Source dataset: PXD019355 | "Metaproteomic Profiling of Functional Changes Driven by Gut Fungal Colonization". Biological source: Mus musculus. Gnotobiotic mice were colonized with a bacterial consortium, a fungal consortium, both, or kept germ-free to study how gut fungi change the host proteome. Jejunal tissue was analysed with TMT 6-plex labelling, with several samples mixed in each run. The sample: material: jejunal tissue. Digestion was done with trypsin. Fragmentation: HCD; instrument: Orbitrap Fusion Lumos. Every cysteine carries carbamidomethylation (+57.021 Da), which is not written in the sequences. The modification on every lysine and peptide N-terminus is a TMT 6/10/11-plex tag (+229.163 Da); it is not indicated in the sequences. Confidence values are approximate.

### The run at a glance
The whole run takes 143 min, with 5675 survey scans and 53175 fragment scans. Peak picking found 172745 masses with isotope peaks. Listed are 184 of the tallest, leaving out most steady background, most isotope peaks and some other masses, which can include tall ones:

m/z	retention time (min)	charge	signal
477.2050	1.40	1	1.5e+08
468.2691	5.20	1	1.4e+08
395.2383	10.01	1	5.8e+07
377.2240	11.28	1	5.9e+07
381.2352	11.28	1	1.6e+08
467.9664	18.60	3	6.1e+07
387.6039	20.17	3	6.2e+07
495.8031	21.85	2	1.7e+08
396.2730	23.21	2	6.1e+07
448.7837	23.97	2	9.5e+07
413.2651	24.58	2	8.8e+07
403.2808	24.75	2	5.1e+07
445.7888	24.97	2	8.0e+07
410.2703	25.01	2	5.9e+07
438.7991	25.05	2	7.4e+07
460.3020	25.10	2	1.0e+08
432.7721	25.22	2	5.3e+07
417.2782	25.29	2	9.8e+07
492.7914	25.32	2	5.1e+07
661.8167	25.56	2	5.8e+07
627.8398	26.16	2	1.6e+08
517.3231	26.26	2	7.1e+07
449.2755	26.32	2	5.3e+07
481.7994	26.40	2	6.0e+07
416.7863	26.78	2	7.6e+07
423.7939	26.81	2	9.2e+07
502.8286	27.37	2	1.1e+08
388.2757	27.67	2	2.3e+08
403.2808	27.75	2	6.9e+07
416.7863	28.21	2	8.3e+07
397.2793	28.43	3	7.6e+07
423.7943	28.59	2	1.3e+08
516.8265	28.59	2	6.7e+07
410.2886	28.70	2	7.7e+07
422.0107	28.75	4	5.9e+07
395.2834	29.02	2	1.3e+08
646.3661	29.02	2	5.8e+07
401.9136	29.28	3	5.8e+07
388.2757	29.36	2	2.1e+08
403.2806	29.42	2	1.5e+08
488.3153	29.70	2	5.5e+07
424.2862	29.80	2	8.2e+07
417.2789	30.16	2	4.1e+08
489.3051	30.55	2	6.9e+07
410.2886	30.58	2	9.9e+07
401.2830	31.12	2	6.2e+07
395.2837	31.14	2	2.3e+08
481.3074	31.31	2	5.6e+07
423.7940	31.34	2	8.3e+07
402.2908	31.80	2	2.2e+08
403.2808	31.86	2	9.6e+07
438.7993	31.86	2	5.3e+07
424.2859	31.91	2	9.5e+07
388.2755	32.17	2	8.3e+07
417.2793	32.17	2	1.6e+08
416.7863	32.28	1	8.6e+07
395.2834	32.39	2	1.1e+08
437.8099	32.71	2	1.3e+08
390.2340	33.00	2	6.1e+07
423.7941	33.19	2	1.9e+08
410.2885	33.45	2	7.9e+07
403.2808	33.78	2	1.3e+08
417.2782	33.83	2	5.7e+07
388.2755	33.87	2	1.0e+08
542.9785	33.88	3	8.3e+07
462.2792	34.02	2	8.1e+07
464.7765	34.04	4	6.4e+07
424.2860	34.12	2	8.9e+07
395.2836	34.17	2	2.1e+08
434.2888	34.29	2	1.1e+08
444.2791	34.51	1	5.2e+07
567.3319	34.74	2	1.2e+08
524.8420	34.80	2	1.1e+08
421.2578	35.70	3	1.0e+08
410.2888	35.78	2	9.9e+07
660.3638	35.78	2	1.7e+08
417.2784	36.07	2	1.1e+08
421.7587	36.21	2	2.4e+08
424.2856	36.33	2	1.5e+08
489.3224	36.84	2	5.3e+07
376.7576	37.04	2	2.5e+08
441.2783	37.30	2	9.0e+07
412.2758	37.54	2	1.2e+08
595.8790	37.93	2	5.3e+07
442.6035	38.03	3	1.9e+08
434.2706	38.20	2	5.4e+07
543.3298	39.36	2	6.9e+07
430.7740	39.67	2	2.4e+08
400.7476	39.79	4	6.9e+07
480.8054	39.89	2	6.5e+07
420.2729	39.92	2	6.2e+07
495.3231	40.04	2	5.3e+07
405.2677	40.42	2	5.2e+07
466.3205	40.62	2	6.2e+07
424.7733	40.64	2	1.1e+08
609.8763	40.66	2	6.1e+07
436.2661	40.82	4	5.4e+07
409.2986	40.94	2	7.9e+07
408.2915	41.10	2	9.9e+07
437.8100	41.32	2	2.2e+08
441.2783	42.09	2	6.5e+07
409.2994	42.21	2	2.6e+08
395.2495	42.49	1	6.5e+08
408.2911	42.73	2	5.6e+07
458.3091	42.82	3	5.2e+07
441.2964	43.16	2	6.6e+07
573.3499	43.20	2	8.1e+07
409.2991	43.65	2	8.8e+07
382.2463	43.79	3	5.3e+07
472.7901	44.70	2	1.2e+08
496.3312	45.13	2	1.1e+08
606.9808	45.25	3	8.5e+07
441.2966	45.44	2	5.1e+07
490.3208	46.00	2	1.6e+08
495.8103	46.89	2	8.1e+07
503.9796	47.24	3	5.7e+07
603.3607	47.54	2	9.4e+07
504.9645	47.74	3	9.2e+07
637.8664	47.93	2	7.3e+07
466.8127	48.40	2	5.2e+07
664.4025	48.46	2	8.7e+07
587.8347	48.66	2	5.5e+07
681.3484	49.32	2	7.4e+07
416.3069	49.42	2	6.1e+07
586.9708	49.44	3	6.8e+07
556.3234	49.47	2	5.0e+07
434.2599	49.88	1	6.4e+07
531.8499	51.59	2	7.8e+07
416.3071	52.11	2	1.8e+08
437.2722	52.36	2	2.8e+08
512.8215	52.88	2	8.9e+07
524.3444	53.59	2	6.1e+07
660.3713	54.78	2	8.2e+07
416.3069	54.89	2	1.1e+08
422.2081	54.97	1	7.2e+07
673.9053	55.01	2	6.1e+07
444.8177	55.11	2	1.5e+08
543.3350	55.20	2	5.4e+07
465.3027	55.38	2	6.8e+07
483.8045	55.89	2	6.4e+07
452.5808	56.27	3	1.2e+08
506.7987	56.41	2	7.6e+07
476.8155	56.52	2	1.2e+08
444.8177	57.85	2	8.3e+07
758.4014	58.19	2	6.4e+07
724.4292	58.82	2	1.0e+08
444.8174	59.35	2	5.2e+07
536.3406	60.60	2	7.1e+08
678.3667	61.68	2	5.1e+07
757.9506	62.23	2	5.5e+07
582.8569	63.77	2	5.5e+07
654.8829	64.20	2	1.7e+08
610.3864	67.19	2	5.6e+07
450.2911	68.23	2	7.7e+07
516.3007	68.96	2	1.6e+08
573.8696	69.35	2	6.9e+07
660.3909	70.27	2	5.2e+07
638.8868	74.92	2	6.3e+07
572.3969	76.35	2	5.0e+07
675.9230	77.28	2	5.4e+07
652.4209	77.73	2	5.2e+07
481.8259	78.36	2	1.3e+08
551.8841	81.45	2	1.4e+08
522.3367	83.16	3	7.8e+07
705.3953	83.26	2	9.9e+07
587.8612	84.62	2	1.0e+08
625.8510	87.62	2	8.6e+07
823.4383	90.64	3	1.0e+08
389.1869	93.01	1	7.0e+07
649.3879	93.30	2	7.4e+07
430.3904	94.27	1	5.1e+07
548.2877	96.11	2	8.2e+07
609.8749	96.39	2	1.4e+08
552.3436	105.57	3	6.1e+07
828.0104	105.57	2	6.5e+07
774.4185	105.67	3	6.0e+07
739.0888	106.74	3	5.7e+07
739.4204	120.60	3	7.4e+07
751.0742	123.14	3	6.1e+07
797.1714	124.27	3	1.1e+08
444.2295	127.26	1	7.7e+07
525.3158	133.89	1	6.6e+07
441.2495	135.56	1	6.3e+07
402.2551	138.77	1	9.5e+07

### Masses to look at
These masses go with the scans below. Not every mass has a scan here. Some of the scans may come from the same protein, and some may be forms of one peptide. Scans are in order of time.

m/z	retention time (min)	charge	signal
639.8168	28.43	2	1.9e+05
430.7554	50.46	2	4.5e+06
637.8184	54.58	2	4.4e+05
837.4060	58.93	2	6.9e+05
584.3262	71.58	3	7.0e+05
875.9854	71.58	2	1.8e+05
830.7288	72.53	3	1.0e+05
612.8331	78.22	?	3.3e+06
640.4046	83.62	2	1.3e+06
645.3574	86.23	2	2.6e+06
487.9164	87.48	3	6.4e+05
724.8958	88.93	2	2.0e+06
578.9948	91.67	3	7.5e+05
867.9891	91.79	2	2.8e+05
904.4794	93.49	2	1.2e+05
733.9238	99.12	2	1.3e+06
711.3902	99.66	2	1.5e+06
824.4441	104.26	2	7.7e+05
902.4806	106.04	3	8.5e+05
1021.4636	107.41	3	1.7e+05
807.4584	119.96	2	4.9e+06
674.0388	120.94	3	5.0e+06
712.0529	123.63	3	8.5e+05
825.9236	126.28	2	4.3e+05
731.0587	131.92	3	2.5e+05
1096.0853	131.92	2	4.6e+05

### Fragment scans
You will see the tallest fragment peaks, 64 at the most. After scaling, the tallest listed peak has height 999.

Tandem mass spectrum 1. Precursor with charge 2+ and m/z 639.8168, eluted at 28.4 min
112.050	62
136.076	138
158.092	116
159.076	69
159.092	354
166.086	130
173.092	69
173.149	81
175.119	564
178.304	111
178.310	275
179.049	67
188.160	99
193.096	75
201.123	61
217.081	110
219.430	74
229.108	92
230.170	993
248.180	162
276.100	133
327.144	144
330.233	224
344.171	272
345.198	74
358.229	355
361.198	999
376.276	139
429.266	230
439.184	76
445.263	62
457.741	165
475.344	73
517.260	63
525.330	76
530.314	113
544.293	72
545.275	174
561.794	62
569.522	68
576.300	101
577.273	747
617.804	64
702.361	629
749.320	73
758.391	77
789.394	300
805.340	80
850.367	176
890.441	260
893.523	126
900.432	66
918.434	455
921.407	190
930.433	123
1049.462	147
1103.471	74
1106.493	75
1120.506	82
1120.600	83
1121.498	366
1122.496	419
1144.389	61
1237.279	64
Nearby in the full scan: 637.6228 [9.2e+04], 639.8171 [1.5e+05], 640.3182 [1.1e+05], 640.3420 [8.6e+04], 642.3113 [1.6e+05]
Hits:
1) QATGDSEWR - 99%
Protein: Complement component 1 Q subcomponent-binding protein, mitochondrial (C1qbp, Q8R5L1)
Fragment ions: y1-NH3 = 158.092 | int TG = 159.076 | imm W = 159.092 | int AT = 173.092 | y1 = 175.119 | int SE = 217.081 | tag ion = 230.170 | a1 = 330.233 | y2-NH3 = 344.171 | b1 = 358.229 | y2 = 361.198 | b2 = 429.266 | b3 = 530.314 | y4 = 577.273 | b5 = 702.361 | y6 = 749.320 | b6 = 789.394 | y7 = 850.367 | a7 = 890.441 | b7-H2O = 900.432 | b7 = 918.434 | y8 = 921.407

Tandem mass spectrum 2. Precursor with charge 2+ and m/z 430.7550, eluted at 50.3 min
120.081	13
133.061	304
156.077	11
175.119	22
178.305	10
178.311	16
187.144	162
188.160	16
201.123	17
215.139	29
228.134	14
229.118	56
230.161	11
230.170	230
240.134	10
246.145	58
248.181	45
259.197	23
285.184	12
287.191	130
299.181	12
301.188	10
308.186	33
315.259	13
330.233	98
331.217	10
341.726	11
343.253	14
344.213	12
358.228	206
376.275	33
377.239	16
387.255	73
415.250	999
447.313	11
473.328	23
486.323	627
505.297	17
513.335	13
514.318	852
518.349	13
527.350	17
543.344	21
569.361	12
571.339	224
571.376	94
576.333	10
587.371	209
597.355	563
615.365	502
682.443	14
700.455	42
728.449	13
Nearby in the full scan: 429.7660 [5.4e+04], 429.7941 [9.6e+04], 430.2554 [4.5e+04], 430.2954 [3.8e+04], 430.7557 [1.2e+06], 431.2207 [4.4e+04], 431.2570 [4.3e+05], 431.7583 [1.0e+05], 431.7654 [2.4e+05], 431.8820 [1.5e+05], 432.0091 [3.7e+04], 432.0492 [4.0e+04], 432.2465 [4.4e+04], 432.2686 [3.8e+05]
Hits:
1) GAGVTLN - 99%
Protein: UDP-glucuronosyltransferase 1A7 (Ugt1a7, Q6ZQM8) (or a close relative)
Fragment ions: y1 = 133.061 | int TL-CO = 187.144 | int VT = 201.123 | int TL = 215.139 | y2-H2O = 228.134 | y2-NH3 = 229.118 | tag ion = 230.170 | y2 = 246.145 | a1 = 259.197 | b1 = 287.191 | a2 = 330.233 | b2 = 358.228 | a3 = 387.255 | b3 = 415.250 | a4 = 486.323 | b4 = 514.318 | a5 = 587.371 | b5-H2O = 597.355 | b5 = 615.365 | a6 = 700.455 | b6 = 728.449

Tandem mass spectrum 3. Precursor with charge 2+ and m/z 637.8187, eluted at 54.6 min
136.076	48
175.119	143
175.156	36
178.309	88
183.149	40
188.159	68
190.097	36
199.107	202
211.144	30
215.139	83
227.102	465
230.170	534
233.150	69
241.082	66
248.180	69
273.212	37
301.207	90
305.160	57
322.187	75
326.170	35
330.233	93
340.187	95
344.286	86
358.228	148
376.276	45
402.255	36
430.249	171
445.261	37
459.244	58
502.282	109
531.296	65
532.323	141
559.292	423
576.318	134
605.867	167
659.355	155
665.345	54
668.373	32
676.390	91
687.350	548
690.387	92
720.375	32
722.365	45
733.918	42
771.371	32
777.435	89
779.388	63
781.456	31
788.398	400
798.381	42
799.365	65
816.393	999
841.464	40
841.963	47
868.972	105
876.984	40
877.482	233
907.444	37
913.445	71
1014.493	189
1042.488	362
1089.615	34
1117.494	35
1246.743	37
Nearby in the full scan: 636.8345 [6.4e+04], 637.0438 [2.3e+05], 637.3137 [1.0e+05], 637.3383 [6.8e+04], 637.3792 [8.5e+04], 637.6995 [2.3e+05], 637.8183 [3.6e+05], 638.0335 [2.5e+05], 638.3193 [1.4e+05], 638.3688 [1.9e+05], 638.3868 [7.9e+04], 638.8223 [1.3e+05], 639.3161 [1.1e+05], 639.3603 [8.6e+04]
Hits:
1) AEEQEPELT - 99%
Protein: Complement component 1 Q subcomponent-binding protein, mitochondrial (C1qbp, Q8R5L1)
Fragment ions: y2-H2O = 215.139 | tag ion = 230.170 | y2 = 233.150 | a1 = 273.212 | b1 = 301.207 | int PEL = 340.187 | a2 = 402.255 | b2 = 430.249 | y4 = 459.244 | a3 = 531.296 | b3 = 559.292 | a4 = 659.355 | b4 = 687.350 | a5 = 788.398 | b5-H2O = 798.381 | b5-NH3 = 799.365 | b5 = 816.393 | b6 = 913.445 | a7 = 1014.493 | b7 = 1042.488

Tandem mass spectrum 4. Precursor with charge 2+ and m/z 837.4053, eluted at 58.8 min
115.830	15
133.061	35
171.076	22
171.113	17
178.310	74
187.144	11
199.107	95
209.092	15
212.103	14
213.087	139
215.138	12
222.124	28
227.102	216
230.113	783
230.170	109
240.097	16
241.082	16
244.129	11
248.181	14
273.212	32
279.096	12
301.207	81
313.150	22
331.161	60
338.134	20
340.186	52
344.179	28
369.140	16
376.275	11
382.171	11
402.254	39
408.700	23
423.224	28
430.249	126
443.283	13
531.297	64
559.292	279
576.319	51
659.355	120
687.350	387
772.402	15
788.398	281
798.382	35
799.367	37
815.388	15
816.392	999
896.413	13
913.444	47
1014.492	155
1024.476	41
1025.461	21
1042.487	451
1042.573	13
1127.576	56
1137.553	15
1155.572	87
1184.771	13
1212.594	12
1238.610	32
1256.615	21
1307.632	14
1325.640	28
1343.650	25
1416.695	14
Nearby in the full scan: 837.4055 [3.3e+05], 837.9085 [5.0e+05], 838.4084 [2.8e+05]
Against scan 3, this peptide measures about 399.17 Da heavier. Recurring here: scan 3's b1, b2, b3, b4, b5, b6 and b7.
Hits:
1) AEEQEPELTSTPN - 99%
Protein: Complement component 1 Q subcomponent-binding protein, mitochondrial (C1qbp, Q8R5L1)
Fragment ions: y1 = 133.061 | int TP-CO = 171.113 | int LT-CO = 187.144 | int TP = 199.107 | int EP-H2O = 209.092 | y2-H2O = 212.103 | y2-NH3 = 213.087 | int LT = 215.138 | int EP = 227.102 | y2 = 230.113 | tag ion = 230.170 | a1 = 273.212 | b1 = 301.207 | y3-H2O = 313.150 | y3 = 331.161 | int PEL = 340.186 | int ELT = 344.179 | a2 = 402.254 | b2 = 430.249 | a3 = 531.297 | b3 = 559.292 | a4 = 659.355 | b4 = 687.350 | a5 = 788.398 | b5-H2O = 798.382 | b5-NH3 = 799.367 | b5 = 816.392 | b6-NH3 = 896.413 | b6 = 913.444 | a7 = 1014.492 | b7-H2O = 1024.476 | b7-NH3 = 1025.461 | b7 = 1042.487 | a8 = 1127.576 | b8-H2O = 1137.553 | b8 = 1155.572 | b9-H2O = 1238.610 | b9 = 1256.615 | b10-H2O = 1325.640 | b10 = 1343.650

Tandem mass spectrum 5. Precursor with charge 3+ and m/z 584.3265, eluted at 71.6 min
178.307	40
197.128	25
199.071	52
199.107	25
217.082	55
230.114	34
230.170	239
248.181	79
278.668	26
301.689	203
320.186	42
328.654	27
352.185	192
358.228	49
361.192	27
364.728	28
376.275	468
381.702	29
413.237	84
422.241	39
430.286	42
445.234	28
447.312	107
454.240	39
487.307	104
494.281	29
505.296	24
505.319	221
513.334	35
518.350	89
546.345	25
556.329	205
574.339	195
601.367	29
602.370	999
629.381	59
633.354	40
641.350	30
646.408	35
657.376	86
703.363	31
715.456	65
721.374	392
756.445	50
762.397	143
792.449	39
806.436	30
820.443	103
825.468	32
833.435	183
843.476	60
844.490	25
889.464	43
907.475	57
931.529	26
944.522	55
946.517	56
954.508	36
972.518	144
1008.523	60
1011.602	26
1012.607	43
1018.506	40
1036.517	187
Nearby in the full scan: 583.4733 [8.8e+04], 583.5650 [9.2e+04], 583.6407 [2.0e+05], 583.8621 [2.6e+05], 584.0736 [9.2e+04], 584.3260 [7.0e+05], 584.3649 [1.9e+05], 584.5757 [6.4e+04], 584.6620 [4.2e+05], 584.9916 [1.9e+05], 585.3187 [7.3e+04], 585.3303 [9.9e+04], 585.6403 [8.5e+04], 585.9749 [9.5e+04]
Hits:
1) SLGSM(ox)VSEIPEK - 99%
Protein: UDP-glucuronosyltransferase 1A7 (Ugt1a7, Q6ZQM8) (or a close relative)
Fragment ions: int SE-H2O = 199.071 | int SE = 217.082 | tag ion = 230.170 | y3++ = 301.689 | y4++ = 358.228 | y1 = 376.275 | b2 = 430.286 | b3 = 487.307 | y2 = 505.319 | a4 = 546.345 | b4-H2O = 556.329 | b4 = 574.339 | y3 = 602.370 | b5-CH4SO = 657.376 | b5-H2O = 703.363 | y4 = 715.456 | b5 = 721.374 | b6-CH4SO = 756.445 | a6 = 792.449 | b6 = 820.443 | b7-CH4SO = 843.476 | y5 = 844.490 | b7-H2O = 889.464 | b7 = 907.475 | y6 = 931.529 | b8-CH4SO = 972.518 | a8 = 1008.523 | b8-H2O = 1018.506 | b8 = 1036.517

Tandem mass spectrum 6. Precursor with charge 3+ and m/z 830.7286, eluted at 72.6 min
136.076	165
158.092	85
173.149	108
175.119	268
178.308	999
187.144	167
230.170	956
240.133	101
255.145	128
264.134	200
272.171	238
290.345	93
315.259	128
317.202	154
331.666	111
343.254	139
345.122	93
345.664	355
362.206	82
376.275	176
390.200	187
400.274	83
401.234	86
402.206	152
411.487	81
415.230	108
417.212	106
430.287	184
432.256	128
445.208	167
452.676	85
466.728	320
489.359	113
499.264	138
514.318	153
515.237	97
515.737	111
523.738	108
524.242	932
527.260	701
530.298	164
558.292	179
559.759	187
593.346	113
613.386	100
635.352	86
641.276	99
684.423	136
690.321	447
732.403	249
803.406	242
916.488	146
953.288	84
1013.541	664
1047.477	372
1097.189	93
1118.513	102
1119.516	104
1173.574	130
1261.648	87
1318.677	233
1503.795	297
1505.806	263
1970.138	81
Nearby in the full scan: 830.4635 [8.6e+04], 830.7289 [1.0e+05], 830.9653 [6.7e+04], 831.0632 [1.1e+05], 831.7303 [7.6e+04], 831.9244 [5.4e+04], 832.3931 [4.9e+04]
Hits:
1) CHYLEDAAQCPSPPSYIPR - 99%
Protein: UDP-glucuronosyltransferase 1A7 (Ugt1a7, Q6ZQM8)
Fragment ions: imm Y = 136.076 | y1-NH3 = 158.092 | y1 = 175.119 | tag ion = 230.170 | y2-NH3 = 255.145 | b2++ = 264.134 | y2 = 272.171 | int CPS = 345.122 | b3++ = 345.664 | a1 = 362.206 | b1 = 390.200 | b4++ = 402.206 | y7++ = 415.230 | int PPSY = 445.208 | b5++ = 466.728 | a2 = 499.264 | b6-H2O++ = 515.237 | b6-H2O++ isotope = 515.737 | b6++ = 524.242 | b2 = 527.260 | int PPSYI = 558.292 | b7++ = 559.759 | y5 = 635.352 | b3 = 690.321 | y6 = 732.403 | b4 = 803.406 | y8 = 916.488 | y9 = 1013.541 | b6 = 1047.477 | b7 = 1118.513 | b7 isotope = 1119.516 | y10 = 1173.574

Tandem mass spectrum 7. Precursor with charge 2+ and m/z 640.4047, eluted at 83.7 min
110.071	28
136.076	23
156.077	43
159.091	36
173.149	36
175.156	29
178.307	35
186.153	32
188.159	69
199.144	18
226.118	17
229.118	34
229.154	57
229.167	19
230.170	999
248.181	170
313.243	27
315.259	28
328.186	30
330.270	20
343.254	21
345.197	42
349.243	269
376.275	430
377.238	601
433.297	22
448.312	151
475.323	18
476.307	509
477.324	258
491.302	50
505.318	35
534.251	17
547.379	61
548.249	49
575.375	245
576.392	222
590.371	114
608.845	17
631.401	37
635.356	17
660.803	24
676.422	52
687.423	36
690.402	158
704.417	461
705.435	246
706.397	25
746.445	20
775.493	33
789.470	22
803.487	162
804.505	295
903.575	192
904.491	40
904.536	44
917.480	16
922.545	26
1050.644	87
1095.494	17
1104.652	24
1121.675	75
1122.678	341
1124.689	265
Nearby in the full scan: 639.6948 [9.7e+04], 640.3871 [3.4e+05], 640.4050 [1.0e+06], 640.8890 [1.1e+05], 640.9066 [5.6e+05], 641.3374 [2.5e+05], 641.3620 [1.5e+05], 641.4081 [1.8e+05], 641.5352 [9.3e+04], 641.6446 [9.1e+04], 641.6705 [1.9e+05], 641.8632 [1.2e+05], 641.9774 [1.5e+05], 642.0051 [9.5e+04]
Hits:
1) FVVEVTK - 99%
Protein: Complement component 1 Q subcomponent-binding protein, mitochondrial (C1qbp, Q8R5L1)
Fragment ions: int VV = 199.144 | int VE = 229.118 | tag ion = 230.170 | int VVE = 328.186 | a1 = 349.243 | y1 = 376.275 | b1 = 377.238 | a2 = 448.312 | b2 = 476.307 | y2 = 477.324 | a3 = 547.379 | b3 = 575.375 | y3 = 576.392 | prec-H2O++ = 631.401 | a4 = 676.422 | y4-H2O = 687.423 | b4 = 704.417 | y4 = 705.435 | a5 = 775.493 | b5 = 803.487 | y5 = 804.505 | y6 = 903.575 | b6 = 904.536

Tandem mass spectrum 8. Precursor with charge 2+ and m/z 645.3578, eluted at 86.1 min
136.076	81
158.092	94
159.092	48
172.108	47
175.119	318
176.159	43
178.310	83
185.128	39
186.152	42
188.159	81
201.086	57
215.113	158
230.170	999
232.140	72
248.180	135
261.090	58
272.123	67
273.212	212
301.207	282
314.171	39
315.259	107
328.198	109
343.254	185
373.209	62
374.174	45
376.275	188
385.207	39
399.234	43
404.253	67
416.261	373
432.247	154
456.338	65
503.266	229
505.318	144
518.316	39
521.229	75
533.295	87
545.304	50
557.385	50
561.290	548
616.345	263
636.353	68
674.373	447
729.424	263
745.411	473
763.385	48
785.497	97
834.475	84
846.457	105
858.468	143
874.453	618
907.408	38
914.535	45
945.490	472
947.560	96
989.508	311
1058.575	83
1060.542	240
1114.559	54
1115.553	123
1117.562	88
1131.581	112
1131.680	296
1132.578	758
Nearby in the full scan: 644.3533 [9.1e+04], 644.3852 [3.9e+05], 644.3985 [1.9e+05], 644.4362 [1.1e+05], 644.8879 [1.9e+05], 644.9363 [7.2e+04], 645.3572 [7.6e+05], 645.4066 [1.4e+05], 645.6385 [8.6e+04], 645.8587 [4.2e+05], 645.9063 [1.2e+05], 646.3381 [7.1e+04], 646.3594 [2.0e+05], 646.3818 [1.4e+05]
Hits:
1) AMEIAEALGR - 99%
Protein: UDP-glucuronosyltransferase 1A7 (Ugt1a7, Q6ZQM8) (or a close relative)
Fragment ions: y1-NH3 = 158.092 | y1 = 175.119 | int IA = 185.128 | int AE = 201.086 | y2-NH3 = 215.113 | tag ion = 230.170 | y2 = 232.140 | int ME = 261.090 | int AEA = 272.123 | a1 = 273.212 | b1 = 301.207 | int EIA = 314.171 | y3-NH3 = 328.198 | int MEI = 374.174 | int IAEA = 385.207 | y4-NH3 = 399.234 | a2 = 404.253 | y4 = 416.261 | b2 = 432.247 | a3 = 533.295 | y5 = 545.304 | b3 = 561.290 | y6 = 616.345 | prec-H2O++ = 636.353 | b4 = 674.373 | y7 = 729.424 | b5 = 745.411 | a6 = 846.457 | y8 = 858.468 | b6 = 874.453 | b7 = 945.490 | y9 = 989.508 | b8 = 1058.575

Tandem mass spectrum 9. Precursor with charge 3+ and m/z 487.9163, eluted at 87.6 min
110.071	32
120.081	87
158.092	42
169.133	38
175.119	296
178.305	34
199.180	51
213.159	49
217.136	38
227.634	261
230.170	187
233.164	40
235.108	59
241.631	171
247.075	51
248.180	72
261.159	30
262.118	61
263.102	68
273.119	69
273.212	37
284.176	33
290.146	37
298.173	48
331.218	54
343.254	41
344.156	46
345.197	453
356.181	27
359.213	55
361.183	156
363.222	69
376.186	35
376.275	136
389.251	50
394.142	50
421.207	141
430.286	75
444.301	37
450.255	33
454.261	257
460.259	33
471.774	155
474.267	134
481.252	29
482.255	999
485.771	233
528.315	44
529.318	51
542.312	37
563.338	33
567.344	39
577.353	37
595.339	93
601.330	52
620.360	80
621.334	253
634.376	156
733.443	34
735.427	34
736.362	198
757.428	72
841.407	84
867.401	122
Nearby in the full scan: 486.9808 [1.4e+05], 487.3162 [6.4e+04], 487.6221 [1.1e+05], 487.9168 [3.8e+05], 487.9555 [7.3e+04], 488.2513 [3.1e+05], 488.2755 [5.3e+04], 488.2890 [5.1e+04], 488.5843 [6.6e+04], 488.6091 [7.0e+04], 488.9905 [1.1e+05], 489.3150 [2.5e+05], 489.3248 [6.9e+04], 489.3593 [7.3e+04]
Hits:
1) DHLMDFLADR - 99%
Protein: Complement component 1 Q subcomponent-binding protein, mitochondrial (C1qbp, Q8R5L1)
Fragment ions: imm H = 110.071 | imm F = 120.081 | y1-NH3 = 158.092 | y1 = 175.119 | tag ion = 230.170 | int FL-CO = 233.164 | int DF-CO = 235.108 | b2++ = 241.631 | int MD = 247.075 | int FL = 261.159 | int DF = 263.102 | y2-NH3 = 273.119 | y2 = 290.146 | b3++ = 298.173 | y3-NH3 = 344.156 | b1 = 345.197 | y3 = 361.183 | int DFL = 376.186 | int MDF = 394.142 | b5++ = 421.207 | a2 = 454.261 | y4 = 474.267 | b2 = 482.255 | a3 = 567.344 | b3 = 595.339 | y5 = 621.334 | y6 = 736.362 | b5 = 841.407 | y7 = 867.401

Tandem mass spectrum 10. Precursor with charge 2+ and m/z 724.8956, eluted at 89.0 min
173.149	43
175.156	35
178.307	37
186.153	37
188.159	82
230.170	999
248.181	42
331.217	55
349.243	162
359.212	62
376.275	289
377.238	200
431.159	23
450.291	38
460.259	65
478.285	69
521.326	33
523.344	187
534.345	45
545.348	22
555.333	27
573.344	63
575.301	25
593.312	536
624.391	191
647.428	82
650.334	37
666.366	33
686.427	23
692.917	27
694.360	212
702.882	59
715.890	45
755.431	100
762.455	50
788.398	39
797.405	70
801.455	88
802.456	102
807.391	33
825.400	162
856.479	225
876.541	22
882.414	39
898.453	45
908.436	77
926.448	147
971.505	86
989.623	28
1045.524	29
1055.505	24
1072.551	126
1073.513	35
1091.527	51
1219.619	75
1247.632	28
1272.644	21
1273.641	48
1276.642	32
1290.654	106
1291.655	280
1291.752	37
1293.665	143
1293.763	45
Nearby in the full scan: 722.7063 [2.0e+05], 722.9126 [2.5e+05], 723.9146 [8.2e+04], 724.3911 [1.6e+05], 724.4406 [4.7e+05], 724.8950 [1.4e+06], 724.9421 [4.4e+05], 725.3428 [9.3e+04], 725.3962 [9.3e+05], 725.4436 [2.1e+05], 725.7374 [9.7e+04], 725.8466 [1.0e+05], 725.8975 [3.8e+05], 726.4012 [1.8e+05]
Hits:
1) FTDTMTFK - 99%
Protein: UDP-glucuronosyltransferase 1A7 (Ugt1a7, Q6ZQM8)
Fragment ions: tag ion = 230.170 | a1 = 349.243 | y1 = 376.275 | b1 = 377.238 | a2 = 450.291 | b2 = 478.285 | y2 = 523.344 | b3-H2O = 575.301 | b3 = 593.312 | y3 = 624.391 | a4 = 666.366 | b4 = 694.360 | prec-H2O++ = 715.890 | y4 = 755.431 | a5 = 797.405 | b5-H2O = 807.391 | b5 = 825.400 | y5 = 856.479 | a6 = 898.453 | b6-H2O = 908.436 | b6 = 926.448 | y6 = 971.505 | a7 = 1045.524 | b7-H2O = 1055.505 | y7 = 1072.551 | b7 = 1073.513

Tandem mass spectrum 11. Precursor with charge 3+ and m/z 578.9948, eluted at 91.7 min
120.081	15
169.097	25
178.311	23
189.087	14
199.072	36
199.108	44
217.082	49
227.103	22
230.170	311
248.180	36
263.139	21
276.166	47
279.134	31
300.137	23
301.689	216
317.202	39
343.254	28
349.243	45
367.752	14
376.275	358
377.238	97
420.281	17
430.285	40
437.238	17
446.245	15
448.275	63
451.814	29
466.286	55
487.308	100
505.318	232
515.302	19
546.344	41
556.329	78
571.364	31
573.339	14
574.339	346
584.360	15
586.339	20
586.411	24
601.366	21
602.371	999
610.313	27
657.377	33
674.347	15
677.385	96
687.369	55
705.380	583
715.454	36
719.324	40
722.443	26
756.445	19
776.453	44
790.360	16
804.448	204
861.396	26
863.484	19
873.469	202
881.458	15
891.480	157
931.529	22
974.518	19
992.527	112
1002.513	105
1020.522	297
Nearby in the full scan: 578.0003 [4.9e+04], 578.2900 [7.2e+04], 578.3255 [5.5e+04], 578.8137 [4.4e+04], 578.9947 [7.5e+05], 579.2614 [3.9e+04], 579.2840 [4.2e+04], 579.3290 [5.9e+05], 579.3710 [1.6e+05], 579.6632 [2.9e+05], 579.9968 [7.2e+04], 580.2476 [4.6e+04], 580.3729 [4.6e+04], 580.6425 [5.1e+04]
Compared with scan 5, this peptide measures about 16.00 Da lighter. The peaks in common include that scan's b3, b4, y1, y2, y3, y3++, y4 and y6. Moved by the same mass: that scan's b5 to 705.380, b6 to 804.448, b7 to 891.480, b8 to 1020.522.
Hits:
1) SLGSMVSEIPEK - 99%
Protein: UDP-glucuronosyltransferase 1A7 (Ugt1a7, Q6ZQM8) (or a close relative)
Fragment ions: int SE-CO = 189.087 | int SE-H2O = 199.072 | int PE-CO = 199.108 | int SE = 217.082 | int PE = 227.103 | tag ion = 230.170 | y3++ = 301.689 | b1 = 317.202 | y1 = 376.275 | b2 = 430.285 | b3 = 487.308 | y2 = 505.318 | a4 = 546.344 | b4-H2O = 556.329 | b4 = 574.339 | y3-H2O = 584.360 | y3 = 602.371 | a5 = 677.385 | b5-H2O = 687.369 | b5 = 705.380 | y4 = 715.454 | a6 = 776.453 | b6 = 804.448 | a7 = 863.484 | b7-H2O = 873.469 | b7 = 891.480 | y6 = 931.529 | a8 = 992.527 | b8-H2O = 1002.513 | b8 = 1020.522

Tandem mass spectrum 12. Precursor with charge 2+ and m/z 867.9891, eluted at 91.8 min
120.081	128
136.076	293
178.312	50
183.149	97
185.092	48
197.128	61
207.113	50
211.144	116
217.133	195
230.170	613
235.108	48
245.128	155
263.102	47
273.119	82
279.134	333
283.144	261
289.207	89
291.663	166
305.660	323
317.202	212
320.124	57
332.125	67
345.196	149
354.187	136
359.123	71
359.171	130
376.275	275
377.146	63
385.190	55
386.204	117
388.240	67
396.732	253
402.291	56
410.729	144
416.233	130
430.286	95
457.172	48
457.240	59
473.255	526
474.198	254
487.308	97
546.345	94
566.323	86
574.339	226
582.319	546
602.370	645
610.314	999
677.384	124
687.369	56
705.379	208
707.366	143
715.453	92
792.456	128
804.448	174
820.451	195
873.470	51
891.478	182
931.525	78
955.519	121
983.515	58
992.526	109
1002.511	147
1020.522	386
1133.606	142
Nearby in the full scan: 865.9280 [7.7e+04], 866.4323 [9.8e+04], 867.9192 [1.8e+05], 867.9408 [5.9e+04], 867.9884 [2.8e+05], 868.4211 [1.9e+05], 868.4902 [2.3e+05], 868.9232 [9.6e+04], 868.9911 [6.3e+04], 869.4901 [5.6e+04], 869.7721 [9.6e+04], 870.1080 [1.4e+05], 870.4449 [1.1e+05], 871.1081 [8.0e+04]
Same neutral mass as scan 11, in a different charge state and at about the same time. Recurring here: scan 11's b5, b6, b7, b8, y1, y3, y4 and y6.
Hits:
1) SLGSMVSEIPEK - 99%
Protein: UDP-glucuronosyltransferase 1A7 (Ugt1a7, Q6ZQM8) (or a close relative)
Fragment ions: tag ion = 230.170 | a1 = 289.207 | b1 = 317.202 | y1 = 376.275 | a2 = 402.291 | b2 = 430.286 | b3 = 487.308 | a4 = 546.345 | b4 = 574.339 | y3 = 602.370 | a5 = 677.384 | b5-H2O = 687.369 | b5 = 705.379 | y4 = 715.453 | b6 = 804.448 | b7-H2O = 873.470 | b7 = 891.478 | y6 = 931.525 | a8 = 992.526 | b8-H2O = 1002.511 | b8 = 1020.522 | b9 = 1133.606

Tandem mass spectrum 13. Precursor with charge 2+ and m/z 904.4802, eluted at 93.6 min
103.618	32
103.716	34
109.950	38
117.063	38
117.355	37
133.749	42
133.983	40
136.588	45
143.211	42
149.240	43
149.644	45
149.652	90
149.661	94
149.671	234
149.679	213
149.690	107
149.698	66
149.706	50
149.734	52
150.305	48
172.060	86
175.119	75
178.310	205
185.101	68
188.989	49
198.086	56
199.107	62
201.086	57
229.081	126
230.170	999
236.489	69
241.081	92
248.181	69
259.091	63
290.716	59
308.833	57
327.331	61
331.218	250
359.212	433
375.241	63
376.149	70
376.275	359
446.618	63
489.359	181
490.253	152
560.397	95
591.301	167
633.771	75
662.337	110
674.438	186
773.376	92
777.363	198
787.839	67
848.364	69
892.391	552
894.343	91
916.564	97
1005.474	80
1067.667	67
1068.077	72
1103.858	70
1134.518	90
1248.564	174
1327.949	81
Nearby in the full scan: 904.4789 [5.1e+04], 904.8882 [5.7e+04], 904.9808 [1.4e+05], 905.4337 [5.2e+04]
Hits:
1) EMTADDLENALK - 99%
Protein: UDP-glucuronosyltransferase 1A7 (Ugt1a7, Q6ZQM8) (or a close relative)
Fragment ions: tag ion = 230.170 | a1 = 331.218 | b1 = 359.212 | y1 = 376.275 | y2 = 489.359 | b2 = 490.253 | y3 = 560.397 | b3 = 591.301 | b4 = 662.337 | y4 = 674.438 | b5 = 777.363 | b6 = 892.391 | y6 = 916.564 | b7 = 1005.474 | b8 = 1134.518 | b9 = 1248.564

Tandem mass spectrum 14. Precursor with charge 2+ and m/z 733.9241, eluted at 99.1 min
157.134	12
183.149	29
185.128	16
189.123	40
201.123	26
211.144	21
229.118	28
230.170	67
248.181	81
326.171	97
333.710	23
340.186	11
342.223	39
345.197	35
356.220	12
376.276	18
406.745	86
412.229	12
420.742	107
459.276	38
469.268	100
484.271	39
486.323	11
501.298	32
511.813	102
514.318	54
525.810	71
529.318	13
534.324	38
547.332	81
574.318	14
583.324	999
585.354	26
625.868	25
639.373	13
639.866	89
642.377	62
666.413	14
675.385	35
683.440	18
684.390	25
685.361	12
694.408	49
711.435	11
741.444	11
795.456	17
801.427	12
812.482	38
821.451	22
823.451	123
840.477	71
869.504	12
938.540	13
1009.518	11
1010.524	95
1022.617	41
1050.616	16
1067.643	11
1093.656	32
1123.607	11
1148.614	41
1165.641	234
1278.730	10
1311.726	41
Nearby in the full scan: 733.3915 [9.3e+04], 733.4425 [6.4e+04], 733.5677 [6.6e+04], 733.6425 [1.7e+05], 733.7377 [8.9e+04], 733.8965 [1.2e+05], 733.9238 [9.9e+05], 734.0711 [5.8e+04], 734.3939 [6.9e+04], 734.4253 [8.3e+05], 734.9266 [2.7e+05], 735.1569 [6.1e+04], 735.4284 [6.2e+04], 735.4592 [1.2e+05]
Hits:
1) DRPIEPLDLAV - 99%
Protein: UDP-glucuronosyltransferase 1A7 (Ugt1a7, Q6ZQM8) (or a close relative)
Fragment ions: int LA-CO = 157.134 | int PI-CO = 183.149 | int LA = 185.128 | y2 = 189.123 | int LD-CO = 201.123 | int PI = 211.144 | int LD = 229.118 | tag ion = 230.170 | int PLD = 326.171 | int PIE = 340.186 | b1 = 345.197 | b5-NH3++ = 412.229 | b5++ = 420.742 | b6++ = 469.268 | b2-NH3 = 484.271 | b2 = 501.298 | b7++ = 525.810 | b8-H2O++ = 574.318 | b8++ = 583.324 | b9++ = 639.866 | b10++ = 675.385 | a4 = 683.440 | b4-NH3 = 694.408 | b4 = 711.435 | a5 = 812.482 | b5-NH3 = 823.451 | b5 = 840.477 | y8 = 869.504 | a7 = 1022.617 | b7 = 1050.616 | b8-NH3 = 1148.614 | b8 = 1165.641 | b9 = 1278.730

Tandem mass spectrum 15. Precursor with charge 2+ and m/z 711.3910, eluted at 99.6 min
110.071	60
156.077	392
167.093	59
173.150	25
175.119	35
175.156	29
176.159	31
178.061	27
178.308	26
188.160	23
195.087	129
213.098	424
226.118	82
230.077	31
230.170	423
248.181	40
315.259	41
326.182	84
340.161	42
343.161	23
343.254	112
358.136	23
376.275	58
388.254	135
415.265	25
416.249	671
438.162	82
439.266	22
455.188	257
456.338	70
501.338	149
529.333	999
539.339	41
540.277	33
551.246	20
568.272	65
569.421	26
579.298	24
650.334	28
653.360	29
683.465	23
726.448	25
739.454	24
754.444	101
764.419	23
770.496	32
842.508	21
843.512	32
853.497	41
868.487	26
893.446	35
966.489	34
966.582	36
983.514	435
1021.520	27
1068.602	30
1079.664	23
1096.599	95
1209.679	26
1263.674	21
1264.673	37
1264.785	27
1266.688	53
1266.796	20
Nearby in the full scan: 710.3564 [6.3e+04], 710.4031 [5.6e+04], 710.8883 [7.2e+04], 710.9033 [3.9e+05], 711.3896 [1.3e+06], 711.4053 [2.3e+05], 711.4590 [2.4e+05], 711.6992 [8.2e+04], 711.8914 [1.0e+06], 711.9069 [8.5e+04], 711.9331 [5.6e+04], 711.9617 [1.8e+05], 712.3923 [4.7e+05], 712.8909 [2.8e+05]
Hits:
1) WIPQNDLLGH - 50%
2) WLPQNDLLGH - 50%
Leucine and isoleucine cannot be told apart here.
Protein: UDP-glucuronosyltransferase 1A7 (Ugt1a7, Q6ZQM8) (or a close relative)
Fragment ions (best match): imm H = 110.071 | y1 = 156.077 | y2-H2O = 195.087 | y2 = 213.098 | int PQ = 226.118 | int ND = 230.077 | tag ion = 230.170 | y3 = 326.182 | int PQN = 340.161 | int NDL = 343.161 | int QND = 358.136 | a1 = 388.254 | b1 = 416.249 | y4 = 439.266 | int PQND = 455.188 | a2 = 501.338 | b2 = 529.333 | int PQNDL = 568.272 | a4 = 726.448 | b4 = 754.444 | b5 = 868.487 | y8 = 893.446 | b6-NH3 = 966.489 | b6 = 983.514 | a7 = 1068.602 | b7 = 1096.599 | b8 = 1209.679

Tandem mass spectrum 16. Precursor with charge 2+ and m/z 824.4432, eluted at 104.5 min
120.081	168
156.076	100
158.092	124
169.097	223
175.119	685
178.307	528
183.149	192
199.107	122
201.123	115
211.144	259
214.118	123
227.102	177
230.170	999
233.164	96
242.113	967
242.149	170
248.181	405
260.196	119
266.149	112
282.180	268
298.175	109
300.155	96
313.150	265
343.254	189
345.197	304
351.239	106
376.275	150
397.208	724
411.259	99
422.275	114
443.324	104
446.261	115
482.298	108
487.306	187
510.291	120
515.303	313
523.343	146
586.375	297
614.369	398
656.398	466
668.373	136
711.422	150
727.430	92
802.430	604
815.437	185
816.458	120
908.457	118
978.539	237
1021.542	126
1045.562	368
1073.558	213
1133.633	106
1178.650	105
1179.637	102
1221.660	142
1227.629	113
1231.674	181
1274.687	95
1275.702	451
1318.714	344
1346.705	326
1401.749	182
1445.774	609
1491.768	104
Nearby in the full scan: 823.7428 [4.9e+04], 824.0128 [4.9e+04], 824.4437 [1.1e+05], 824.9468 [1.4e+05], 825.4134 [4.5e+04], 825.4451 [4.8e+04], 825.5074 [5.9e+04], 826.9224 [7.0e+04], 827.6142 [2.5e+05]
Hits: none found

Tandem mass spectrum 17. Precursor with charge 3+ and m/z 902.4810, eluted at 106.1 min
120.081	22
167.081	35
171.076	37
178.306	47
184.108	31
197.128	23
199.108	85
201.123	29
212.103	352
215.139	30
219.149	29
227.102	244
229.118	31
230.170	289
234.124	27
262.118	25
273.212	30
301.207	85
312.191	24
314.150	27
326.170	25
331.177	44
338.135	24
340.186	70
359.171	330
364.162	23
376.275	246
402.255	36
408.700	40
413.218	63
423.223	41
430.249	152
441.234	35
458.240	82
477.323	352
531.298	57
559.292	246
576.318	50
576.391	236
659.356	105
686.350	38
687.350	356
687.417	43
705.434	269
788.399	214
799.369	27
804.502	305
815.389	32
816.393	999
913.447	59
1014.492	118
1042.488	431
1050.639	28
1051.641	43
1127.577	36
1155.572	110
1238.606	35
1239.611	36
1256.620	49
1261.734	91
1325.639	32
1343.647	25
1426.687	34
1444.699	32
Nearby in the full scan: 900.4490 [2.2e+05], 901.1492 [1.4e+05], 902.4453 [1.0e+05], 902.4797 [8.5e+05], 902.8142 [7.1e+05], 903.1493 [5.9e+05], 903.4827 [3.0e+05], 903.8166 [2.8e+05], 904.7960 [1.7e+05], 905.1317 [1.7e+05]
Against scan 4, this peptide measures about 1031.63 Da heavier. Shared peaks include that scan's b3, b4, b5, b6, b7, b8, b9 and b10. Moved by the same mass: that scan's y2 to 1261.734 (y9 here).
Hits:
1) AEEQEPELTSTPNFVVEVTK - 99%
Protein: Complement component 1 Q subcomponent-binding protein, mitochondrial (C1qbp, Q8R5L1)
Fragment ions: imm F = 120.081 | int PN-CO = 184.108 | int LT-H2O = 197.128 | int TP = 199.108 | int VT = 201.123 | int PN = 212.103 | int LT = 215.139 | int EP = 227.102 | int VE = 229.118 | tag ion = 230.170 | int NF-CO = 234.124 | int NF = 262.118 | a1 = 273.212 | b1 = 301.207 | int PEL = 340.186 | int PNF = 359.171 | y1 = 376.275 | a2 = 402.255 | b2 = 430.249 | int PELT = 441.234 | int PNFV = 458.240 | y2 = 477.323 | a3 = 531.298 | b3 = 559.292 | y3 = 576.391 | a4 = 659.356 | int PNFVVE = 686.350 | b4 = 687.350 | y4-H2O = 687.417 | y4 = 705.434 | a5 = 788.399 | b5-NH3 = 799.369 | y5 = 804.502 | b5 = 816.393 | b6 = 913.447 | a7 = 1014.492 | b7 = 1042.488 | y7 = 1050.639 | a8 = 1127.577 | b8 = 1155.572 | b9-H2O = 1238.606 | b9-H2O isotope = 1239.611 | b9 = 1256.620 | y9 = 1261.734 | b10-H2O = 1325.639 | b10 = 1343.647 | b11-H2O = 1426.687 | b11 = 1444.699

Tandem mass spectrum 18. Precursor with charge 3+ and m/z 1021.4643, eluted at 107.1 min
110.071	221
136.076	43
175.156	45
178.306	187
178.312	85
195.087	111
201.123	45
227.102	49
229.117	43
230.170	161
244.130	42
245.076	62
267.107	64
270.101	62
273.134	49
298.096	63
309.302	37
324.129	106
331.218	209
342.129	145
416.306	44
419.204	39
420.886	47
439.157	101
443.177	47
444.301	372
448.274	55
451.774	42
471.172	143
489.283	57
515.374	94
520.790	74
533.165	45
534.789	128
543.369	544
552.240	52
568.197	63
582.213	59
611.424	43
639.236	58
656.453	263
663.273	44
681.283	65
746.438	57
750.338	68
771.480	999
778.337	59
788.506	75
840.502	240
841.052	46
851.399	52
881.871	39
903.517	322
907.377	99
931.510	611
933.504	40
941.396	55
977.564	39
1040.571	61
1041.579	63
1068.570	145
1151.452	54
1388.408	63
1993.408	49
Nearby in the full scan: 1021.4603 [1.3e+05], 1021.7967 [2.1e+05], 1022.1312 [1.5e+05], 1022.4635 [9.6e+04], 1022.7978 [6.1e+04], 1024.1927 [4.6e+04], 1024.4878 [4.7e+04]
Hits:
1) TLVLDCHYPEDEIGHEDEAESDIF - 90%
Protein: Complement component 1 Q subcomponent-binding protein, mitochondrial (C1qbp, Q8R5L1)
Fragment ions: imm H = 110.071 | imm Y = 136.076 | int GH = 195.087 | int LD-CO = 201.123 | int PE = 227.102 | int LD = 229.117 | tag ion = 230.170 | int ED = 245.076 | int HE = 267.107 | int CH-CO = 270.101 | int CH = 298.096 | int GHE = 324.129 | b1 = 331.218 | int PED = 342.129 | a2 = 416.306 | int GHED = 439.157 | b2 = 444.301 | int PEDE = 471.172 | a3 = 515.374 | b7++ = 534.789 | b3 = 543.369 | b4 = 656.453 | b5 = 771.480 | b12++ = 851.399 | a6 = 903.517 | b6 = 931.510 | a7 = 1040.571 | a7 isotope = 1041.579 | b7 = 1068.570

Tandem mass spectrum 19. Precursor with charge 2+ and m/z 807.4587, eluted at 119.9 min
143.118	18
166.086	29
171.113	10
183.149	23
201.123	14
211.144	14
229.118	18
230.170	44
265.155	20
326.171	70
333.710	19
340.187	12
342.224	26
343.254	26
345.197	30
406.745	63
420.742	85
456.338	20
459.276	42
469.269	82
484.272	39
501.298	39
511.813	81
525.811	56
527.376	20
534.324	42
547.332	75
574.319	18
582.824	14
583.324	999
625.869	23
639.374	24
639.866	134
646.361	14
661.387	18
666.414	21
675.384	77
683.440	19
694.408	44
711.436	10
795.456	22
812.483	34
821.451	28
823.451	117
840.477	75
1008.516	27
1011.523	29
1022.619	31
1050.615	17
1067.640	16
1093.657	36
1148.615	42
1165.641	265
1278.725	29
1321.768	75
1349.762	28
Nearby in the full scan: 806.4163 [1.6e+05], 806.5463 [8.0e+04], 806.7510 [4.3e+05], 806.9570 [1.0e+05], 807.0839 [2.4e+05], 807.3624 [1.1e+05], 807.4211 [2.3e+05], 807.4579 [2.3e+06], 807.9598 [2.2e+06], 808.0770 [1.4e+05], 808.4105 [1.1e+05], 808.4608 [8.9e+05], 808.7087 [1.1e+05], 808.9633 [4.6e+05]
Compared with scan 14, this peptide measures about 147.07 Da heavier. Shared peaks include that scan's b6++, b7, b7++, b8, b8++, b9, b9++ and b10++.
Hits:
1) DRPIEPLDLAVF - 99%
Protein: UDP-glucuronosyltransferase 1A7 (Ugt1a7, Q6ZQM8) (or a close relative)
Fragment ions: int AV-CO = 143.118 | y1 = 166.086 | int AV = 171.113 | int PI-CO = 183.149 | int LD-CO = 201.123 | int PI = 211.144 | int LD = 229.118 | tag ion = 230.170 | y2 = 265.155 | int PLD = 326.171 | int PIE = 340.187 | b1 = 345.197 | b6++ = 469.269 | b2-NH3 = 484.272 | b2 = 501.298 | b7++ = 525.811 | b8-H2O++ = 574.319 | b8++ = 583.324 | b9++ = 639.866 | b10++ = 675.384 | a4 = 683.440 | b4-NH3 = 694.408 | b4 = 711.436 | a5 = 812.483 | b5-NH3 = 823.451 | b5 = 840.477 | a7 = 1022.619 | b7 = 1050.615 | b8-NH3 = 1148.615 | b8 = 1165.641 | b9 = 1278.725 | a10 = 1321.768 | b10 = 1349.762

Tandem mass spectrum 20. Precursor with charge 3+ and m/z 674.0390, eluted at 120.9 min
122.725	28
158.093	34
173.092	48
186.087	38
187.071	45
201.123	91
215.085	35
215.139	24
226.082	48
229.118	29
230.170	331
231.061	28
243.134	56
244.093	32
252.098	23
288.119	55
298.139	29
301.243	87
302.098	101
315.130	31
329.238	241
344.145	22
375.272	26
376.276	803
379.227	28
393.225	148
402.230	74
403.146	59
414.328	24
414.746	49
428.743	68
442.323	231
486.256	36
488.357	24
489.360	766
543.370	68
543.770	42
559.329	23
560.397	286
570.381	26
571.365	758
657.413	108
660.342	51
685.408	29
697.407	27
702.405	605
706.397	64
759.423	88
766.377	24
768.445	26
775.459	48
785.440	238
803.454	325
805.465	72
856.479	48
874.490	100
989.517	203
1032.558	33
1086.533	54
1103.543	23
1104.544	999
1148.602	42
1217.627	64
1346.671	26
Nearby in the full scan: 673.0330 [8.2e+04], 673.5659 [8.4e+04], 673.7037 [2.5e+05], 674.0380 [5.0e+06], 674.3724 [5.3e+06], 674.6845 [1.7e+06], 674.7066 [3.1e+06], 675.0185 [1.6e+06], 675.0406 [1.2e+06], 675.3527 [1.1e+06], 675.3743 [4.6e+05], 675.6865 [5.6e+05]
Compared with scan 13, this peptide measures about 212.15 Da heavier. Shared peaks include that scan's y1, y2 and y3. Moved by the same mass: scan 13's b1 to 571.365 (b3 here), b2 to 702.405 (b4 here), b3 to 803.454 (b5 here), b4 to 874.490 (b6 here), b5 to 989.517 (b7 here).
Hits:
1) VLEMTADDLENALK - 99%
Protein: UDP-glucuronosyltransferase 1A7 (Ugt1a7, Q6ZQM8) (or a close relative)
Fragment ions: int NA-CO = 158.093 | int TA = 173.092 | int NA = 186.087 | int AD = 187.071 | int DL-CO = 201.123 | int LE-CO = 215.139 | int EN-H2O = 226.082 | int DL = 229.118 | tag ion = 230.170 | int DD = 231.061 | int LE = 243.134 | int EN = 244.093 | int TAD = 288.119 | a1 = 301.243 | int ADD = 302.098 | int ENA = 315.130 | b1 = 329.238 | int DDL = 344.145 | y1 = 376.276 | int TADD = 403.146 | a2 = 414.328 | b2 = 442.323 | y2 = 489.360 | a3 = 543.370 | y3 = 560.397 | b3 = 571.365 | y4-NH3 = 657.413 | b4 = 702.405 | a5 = 775.459 | b5-H2O = 785.440 | b5 = 803.454 | b6-H2O = 856.479 | b6 = 874.490 | b7 = 989.517 | b8-H2O = 1086.533 | b8 = 1104.544 | b9 = 1217.627 | b10 = 1346.671

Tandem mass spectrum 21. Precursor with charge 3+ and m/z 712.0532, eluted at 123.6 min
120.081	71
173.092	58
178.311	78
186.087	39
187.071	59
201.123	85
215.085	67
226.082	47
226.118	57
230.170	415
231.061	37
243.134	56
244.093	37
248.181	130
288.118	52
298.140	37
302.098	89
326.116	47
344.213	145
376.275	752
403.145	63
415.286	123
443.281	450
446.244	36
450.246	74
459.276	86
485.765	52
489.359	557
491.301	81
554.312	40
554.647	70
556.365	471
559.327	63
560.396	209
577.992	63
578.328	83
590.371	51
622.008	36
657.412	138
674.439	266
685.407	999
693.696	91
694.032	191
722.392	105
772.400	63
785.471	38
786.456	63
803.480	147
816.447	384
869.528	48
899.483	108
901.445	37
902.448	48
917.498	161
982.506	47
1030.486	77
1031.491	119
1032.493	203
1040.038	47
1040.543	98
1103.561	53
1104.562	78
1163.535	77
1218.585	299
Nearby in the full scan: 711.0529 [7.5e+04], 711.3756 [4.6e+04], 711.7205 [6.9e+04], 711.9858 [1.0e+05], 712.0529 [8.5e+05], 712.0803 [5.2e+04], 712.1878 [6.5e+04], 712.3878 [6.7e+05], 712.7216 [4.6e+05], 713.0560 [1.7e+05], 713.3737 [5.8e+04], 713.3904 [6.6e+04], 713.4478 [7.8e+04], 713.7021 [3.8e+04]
Relative to scan 20, the neutral mass is about 114.04 Da heavier. Shared peaks include scan 20's y1, y2 and y3. Moved by the same mass: scan 20's b1 to 443.281 (b2 here), b2 to 556.365 (b3 here), b3 to 685.407 (b4 here), b4 to 816.447 (b5 here), b5 to 917.498 (b6 here).
Hits:
1) NVLEMTADDLENALK - 99%
Protein: UDP-glucuronosyltransferase 1A7 (Ugt1a7, Q6ZQM8) (or a close relative)
Fragment ions: int TA = 173.092 | int NA = 186.087 | int AD = 187.071 | int EN-H2O = 226.082 | tag ion = 230.170 | int DD = 231.061 | int LE = 243.134 | int EN = 244.093 | int TAD = 288.118 | int ADD = 302.098 | b1 = 344.213 | y1 = 376.275 | int TADD = 403.145 | a2 = 415.286 | b2 = 443.281 | y2 = 489.359 | b3 = 556.365 | y3 = 560.396 | y4-NH3 = 657.412 | y4 = 674.439 | b4 = 685.407 | y5-H2O = 785.471 | y5-NH3 = 786.456 | y5 = 803.480 | b5 = 816.447 | b6-H2O = 899.483 | b6 = 917.498 | b8 = 1103.561 | b9 = 1218.585

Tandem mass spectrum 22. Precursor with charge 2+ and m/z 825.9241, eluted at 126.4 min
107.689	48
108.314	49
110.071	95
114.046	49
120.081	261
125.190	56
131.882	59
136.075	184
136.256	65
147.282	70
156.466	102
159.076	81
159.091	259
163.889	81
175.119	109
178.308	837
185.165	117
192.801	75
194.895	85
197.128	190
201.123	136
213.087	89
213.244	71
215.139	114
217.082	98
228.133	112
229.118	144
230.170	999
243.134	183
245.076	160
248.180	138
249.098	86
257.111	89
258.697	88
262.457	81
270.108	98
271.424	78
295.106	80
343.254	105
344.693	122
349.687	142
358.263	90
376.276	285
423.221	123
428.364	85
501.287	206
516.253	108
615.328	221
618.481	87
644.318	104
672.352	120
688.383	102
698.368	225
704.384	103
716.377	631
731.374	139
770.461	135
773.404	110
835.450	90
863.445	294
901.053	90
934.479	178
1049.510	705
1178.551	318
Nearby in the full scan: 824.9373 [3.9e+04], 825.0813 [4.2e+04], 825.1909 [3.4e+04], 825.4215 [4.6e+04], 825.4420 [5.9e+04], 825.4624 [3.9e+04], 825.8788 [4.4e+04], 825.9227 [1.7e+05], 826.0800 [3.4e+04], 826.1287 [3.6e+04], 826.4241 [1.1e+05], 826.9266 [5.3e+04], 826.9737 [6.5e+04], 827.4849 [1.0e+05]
Hits:
1) GVDNTFADELVEL - 99%
Protein: Complement component 1 Q subcomponent-binding protein, mitochondrial (C1qbp, Q8R5L1)
Fragment ions: imm F = 120.081 | tag ion = 230.170 | y2-H2O = 243.134 | a2 = 358.263 | b3 = 501.287 | b4 = 615.328 | a5 = 688.383 | b5-H2O = 698.368 | b5 = 716.377 | a6 = 835.450 | b6 = 863.445 | b7 = 934.479 | b8 = 1049.510 | b9 = 1178.551

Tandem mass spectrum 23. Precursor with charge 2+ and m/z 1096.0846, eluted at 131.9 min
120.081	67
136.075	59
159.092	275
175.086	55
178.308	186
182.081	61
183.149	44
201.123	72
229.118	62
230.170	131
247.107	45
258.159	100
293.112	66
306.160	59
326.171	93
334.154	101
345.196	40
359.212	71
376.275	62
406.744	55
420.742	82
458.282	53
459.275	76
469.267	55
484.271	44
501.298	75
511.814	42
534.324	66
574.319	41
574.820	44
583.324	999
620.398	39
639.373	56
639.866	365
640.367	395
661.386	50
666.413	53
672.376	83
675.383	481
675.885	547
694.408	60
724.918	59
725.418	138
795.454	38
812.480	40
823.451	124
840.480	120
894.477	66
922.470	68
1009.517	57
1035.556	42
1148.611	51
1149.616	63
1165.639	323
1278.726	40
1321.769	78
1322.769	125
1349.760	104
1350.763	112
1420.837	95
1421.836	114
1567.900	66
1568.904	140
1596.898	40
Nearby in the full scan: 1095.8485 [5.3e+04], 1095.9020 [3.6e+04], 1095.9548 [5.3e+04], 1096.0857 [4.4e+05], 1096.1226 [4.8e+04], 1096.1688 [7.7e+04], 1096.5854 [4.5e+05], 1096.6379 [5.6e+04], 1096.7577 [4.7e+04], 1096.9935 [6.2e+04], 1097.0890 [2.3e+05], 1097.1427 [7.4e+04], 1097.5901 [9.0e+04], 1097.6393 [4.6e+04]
Relative to scan 19, this peptide measures about 577.25 Da heavier. The peaks in common include scan 19's b2, b5, b8, b8++, b9, b9++, b10 and b10++.
Hits:
1) DRPIEPLDLAVFWVEY - 99%
Protein: UDP-glucuronosyltransferase 1A7 (Ugt1a7, Q6ZQM8) (or a close relative)
Fragment ions: imm F = 120.081 | imm Y = 136.075 | imm W = 159.092 | y1 = 182.081 | int LD-CO = 201.123 | int LD = 229.118 | tag ion = 230.170 | y2-H2O = 293.112 | int FW-CO = 306.160 | int PLD = 326.171 | int FW = 334.154 | b1 = 345.196 | b2-NH3 = 484.271 | b2 = 501.298 | b8-H2O++ = 574.319 | b8-H2O++ isotope = 574.820 | b8++ = 583.324 | b9++ = 639.866 | b9++ isotope = 640.367 | b10++ = 675.383 | b10++ isotope = 675.885 | b4-NH3 = 694.408 | b11++ = 724.918 | a5 = 812.480 | b5-NH3 = 823.451 | b5 = 840.480 | b8-NH3 = 1148.611 | b8-NH3 isotope = 1149.616 | b8 = 1165.639 | b9 = 1278.726 | a10 = 1321.769 | a10 isotope = 1322.769 | b10 = 1349.760 | b10 isotope = 1350.763

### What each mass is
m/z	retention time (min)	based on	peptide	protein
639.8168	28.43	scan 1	QATGDSEWR	C1qbp
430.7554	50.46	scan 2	GAGVTLN	Ugt1a7 (or a close relative)
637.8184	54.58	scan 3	AEEQEPELT	C1qbp
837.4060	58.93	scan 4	AEEQEPELTSTPN	C1qbp
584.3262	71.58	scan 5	SLGSM(ox)VSEIPEK	Ugt1a7 (or a close relative)
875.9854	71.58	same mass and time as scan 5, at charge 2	SLGSM(ox)VSEIPEK	Ugt1a7 (or a close relative)
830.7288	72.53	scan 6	CHYLEDAAQCPSPPSYIPR	Ugt1a7
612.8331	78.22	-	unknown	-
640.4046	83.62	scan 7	FVVEVTK	C1qbp
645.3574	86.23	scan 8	AMEIAEALGR	Ugt1a7 (or a close relative)
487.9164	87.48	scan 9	DHLMDFLADR	C1qbp
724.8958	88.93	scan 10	FTDTMTFK	Ugt1a7
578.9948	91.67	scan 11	SLGSMVSEIPEK	Ugt1a7 (or a close relative)
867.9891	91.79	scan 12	SLGSMVSEIPEK	Ugt1a7 (or a close relative)
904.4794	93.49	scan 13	EMTADDLENALK	Ugt1a7 (or a close relative)
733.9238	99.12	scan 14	DRPIEPLDLAV	Ugt1a7 (or a close relative)
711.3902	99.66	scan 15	WIPQNDLLGH (I or L uncertain)	Ugt1a7 (or a close relative)
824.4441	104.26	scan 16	unknown	-
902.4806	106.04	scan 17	AEEQEPELTSTPNFVVEVTK	C1qbp
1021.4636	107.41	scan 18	TLVLDCHYPEDEIGHEDEAESDIF	C1qbp
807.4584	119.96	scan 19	DRPIEPLDLAVF	Ugt1a7 (or a close relative)
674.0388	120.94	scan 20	VLEMTADDLENALK	Ugt1a7 (or a close relative)
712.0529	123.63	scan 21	NVLEMTADDLENALK	Ugt1a7 (or a close relative)
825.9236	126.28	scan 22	GVDNTFADELVEL	C1qbp
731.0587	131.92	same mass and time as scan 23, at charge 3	DRPIEPLDLAVFWVEY	Ugt1a7 (or a close relative)
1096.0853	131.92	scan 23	DRPIEPLDLAVFWVEY	Ugt1a7 (or a close relative)

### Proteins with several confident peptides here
- Scans 1, 3, 4, 7, 9, 17, 18 and 22: 8 peptides of Complement component 1 Q subcomponent-binding protein, mitochondrial (C1qbp, Q8R5L1). These scans cover residues 153-172, 178-201, 209-217 and 234-256 of its 279 residues.
- Scans 2, 5, 6, 8, 10, 11, 12, 13, 14, 15, 19, 20, 21 and 23: 12 peptides of UDP-glucuronosyltransferase 1A7 (Ugt1a7, Q6ZQM8). These scans cover residues 175-193, 198-205, 304-315, 317-326, 352-361, 406-426 and 447-462 of its 531 residues. 10 of the peptides could also come from a close relative.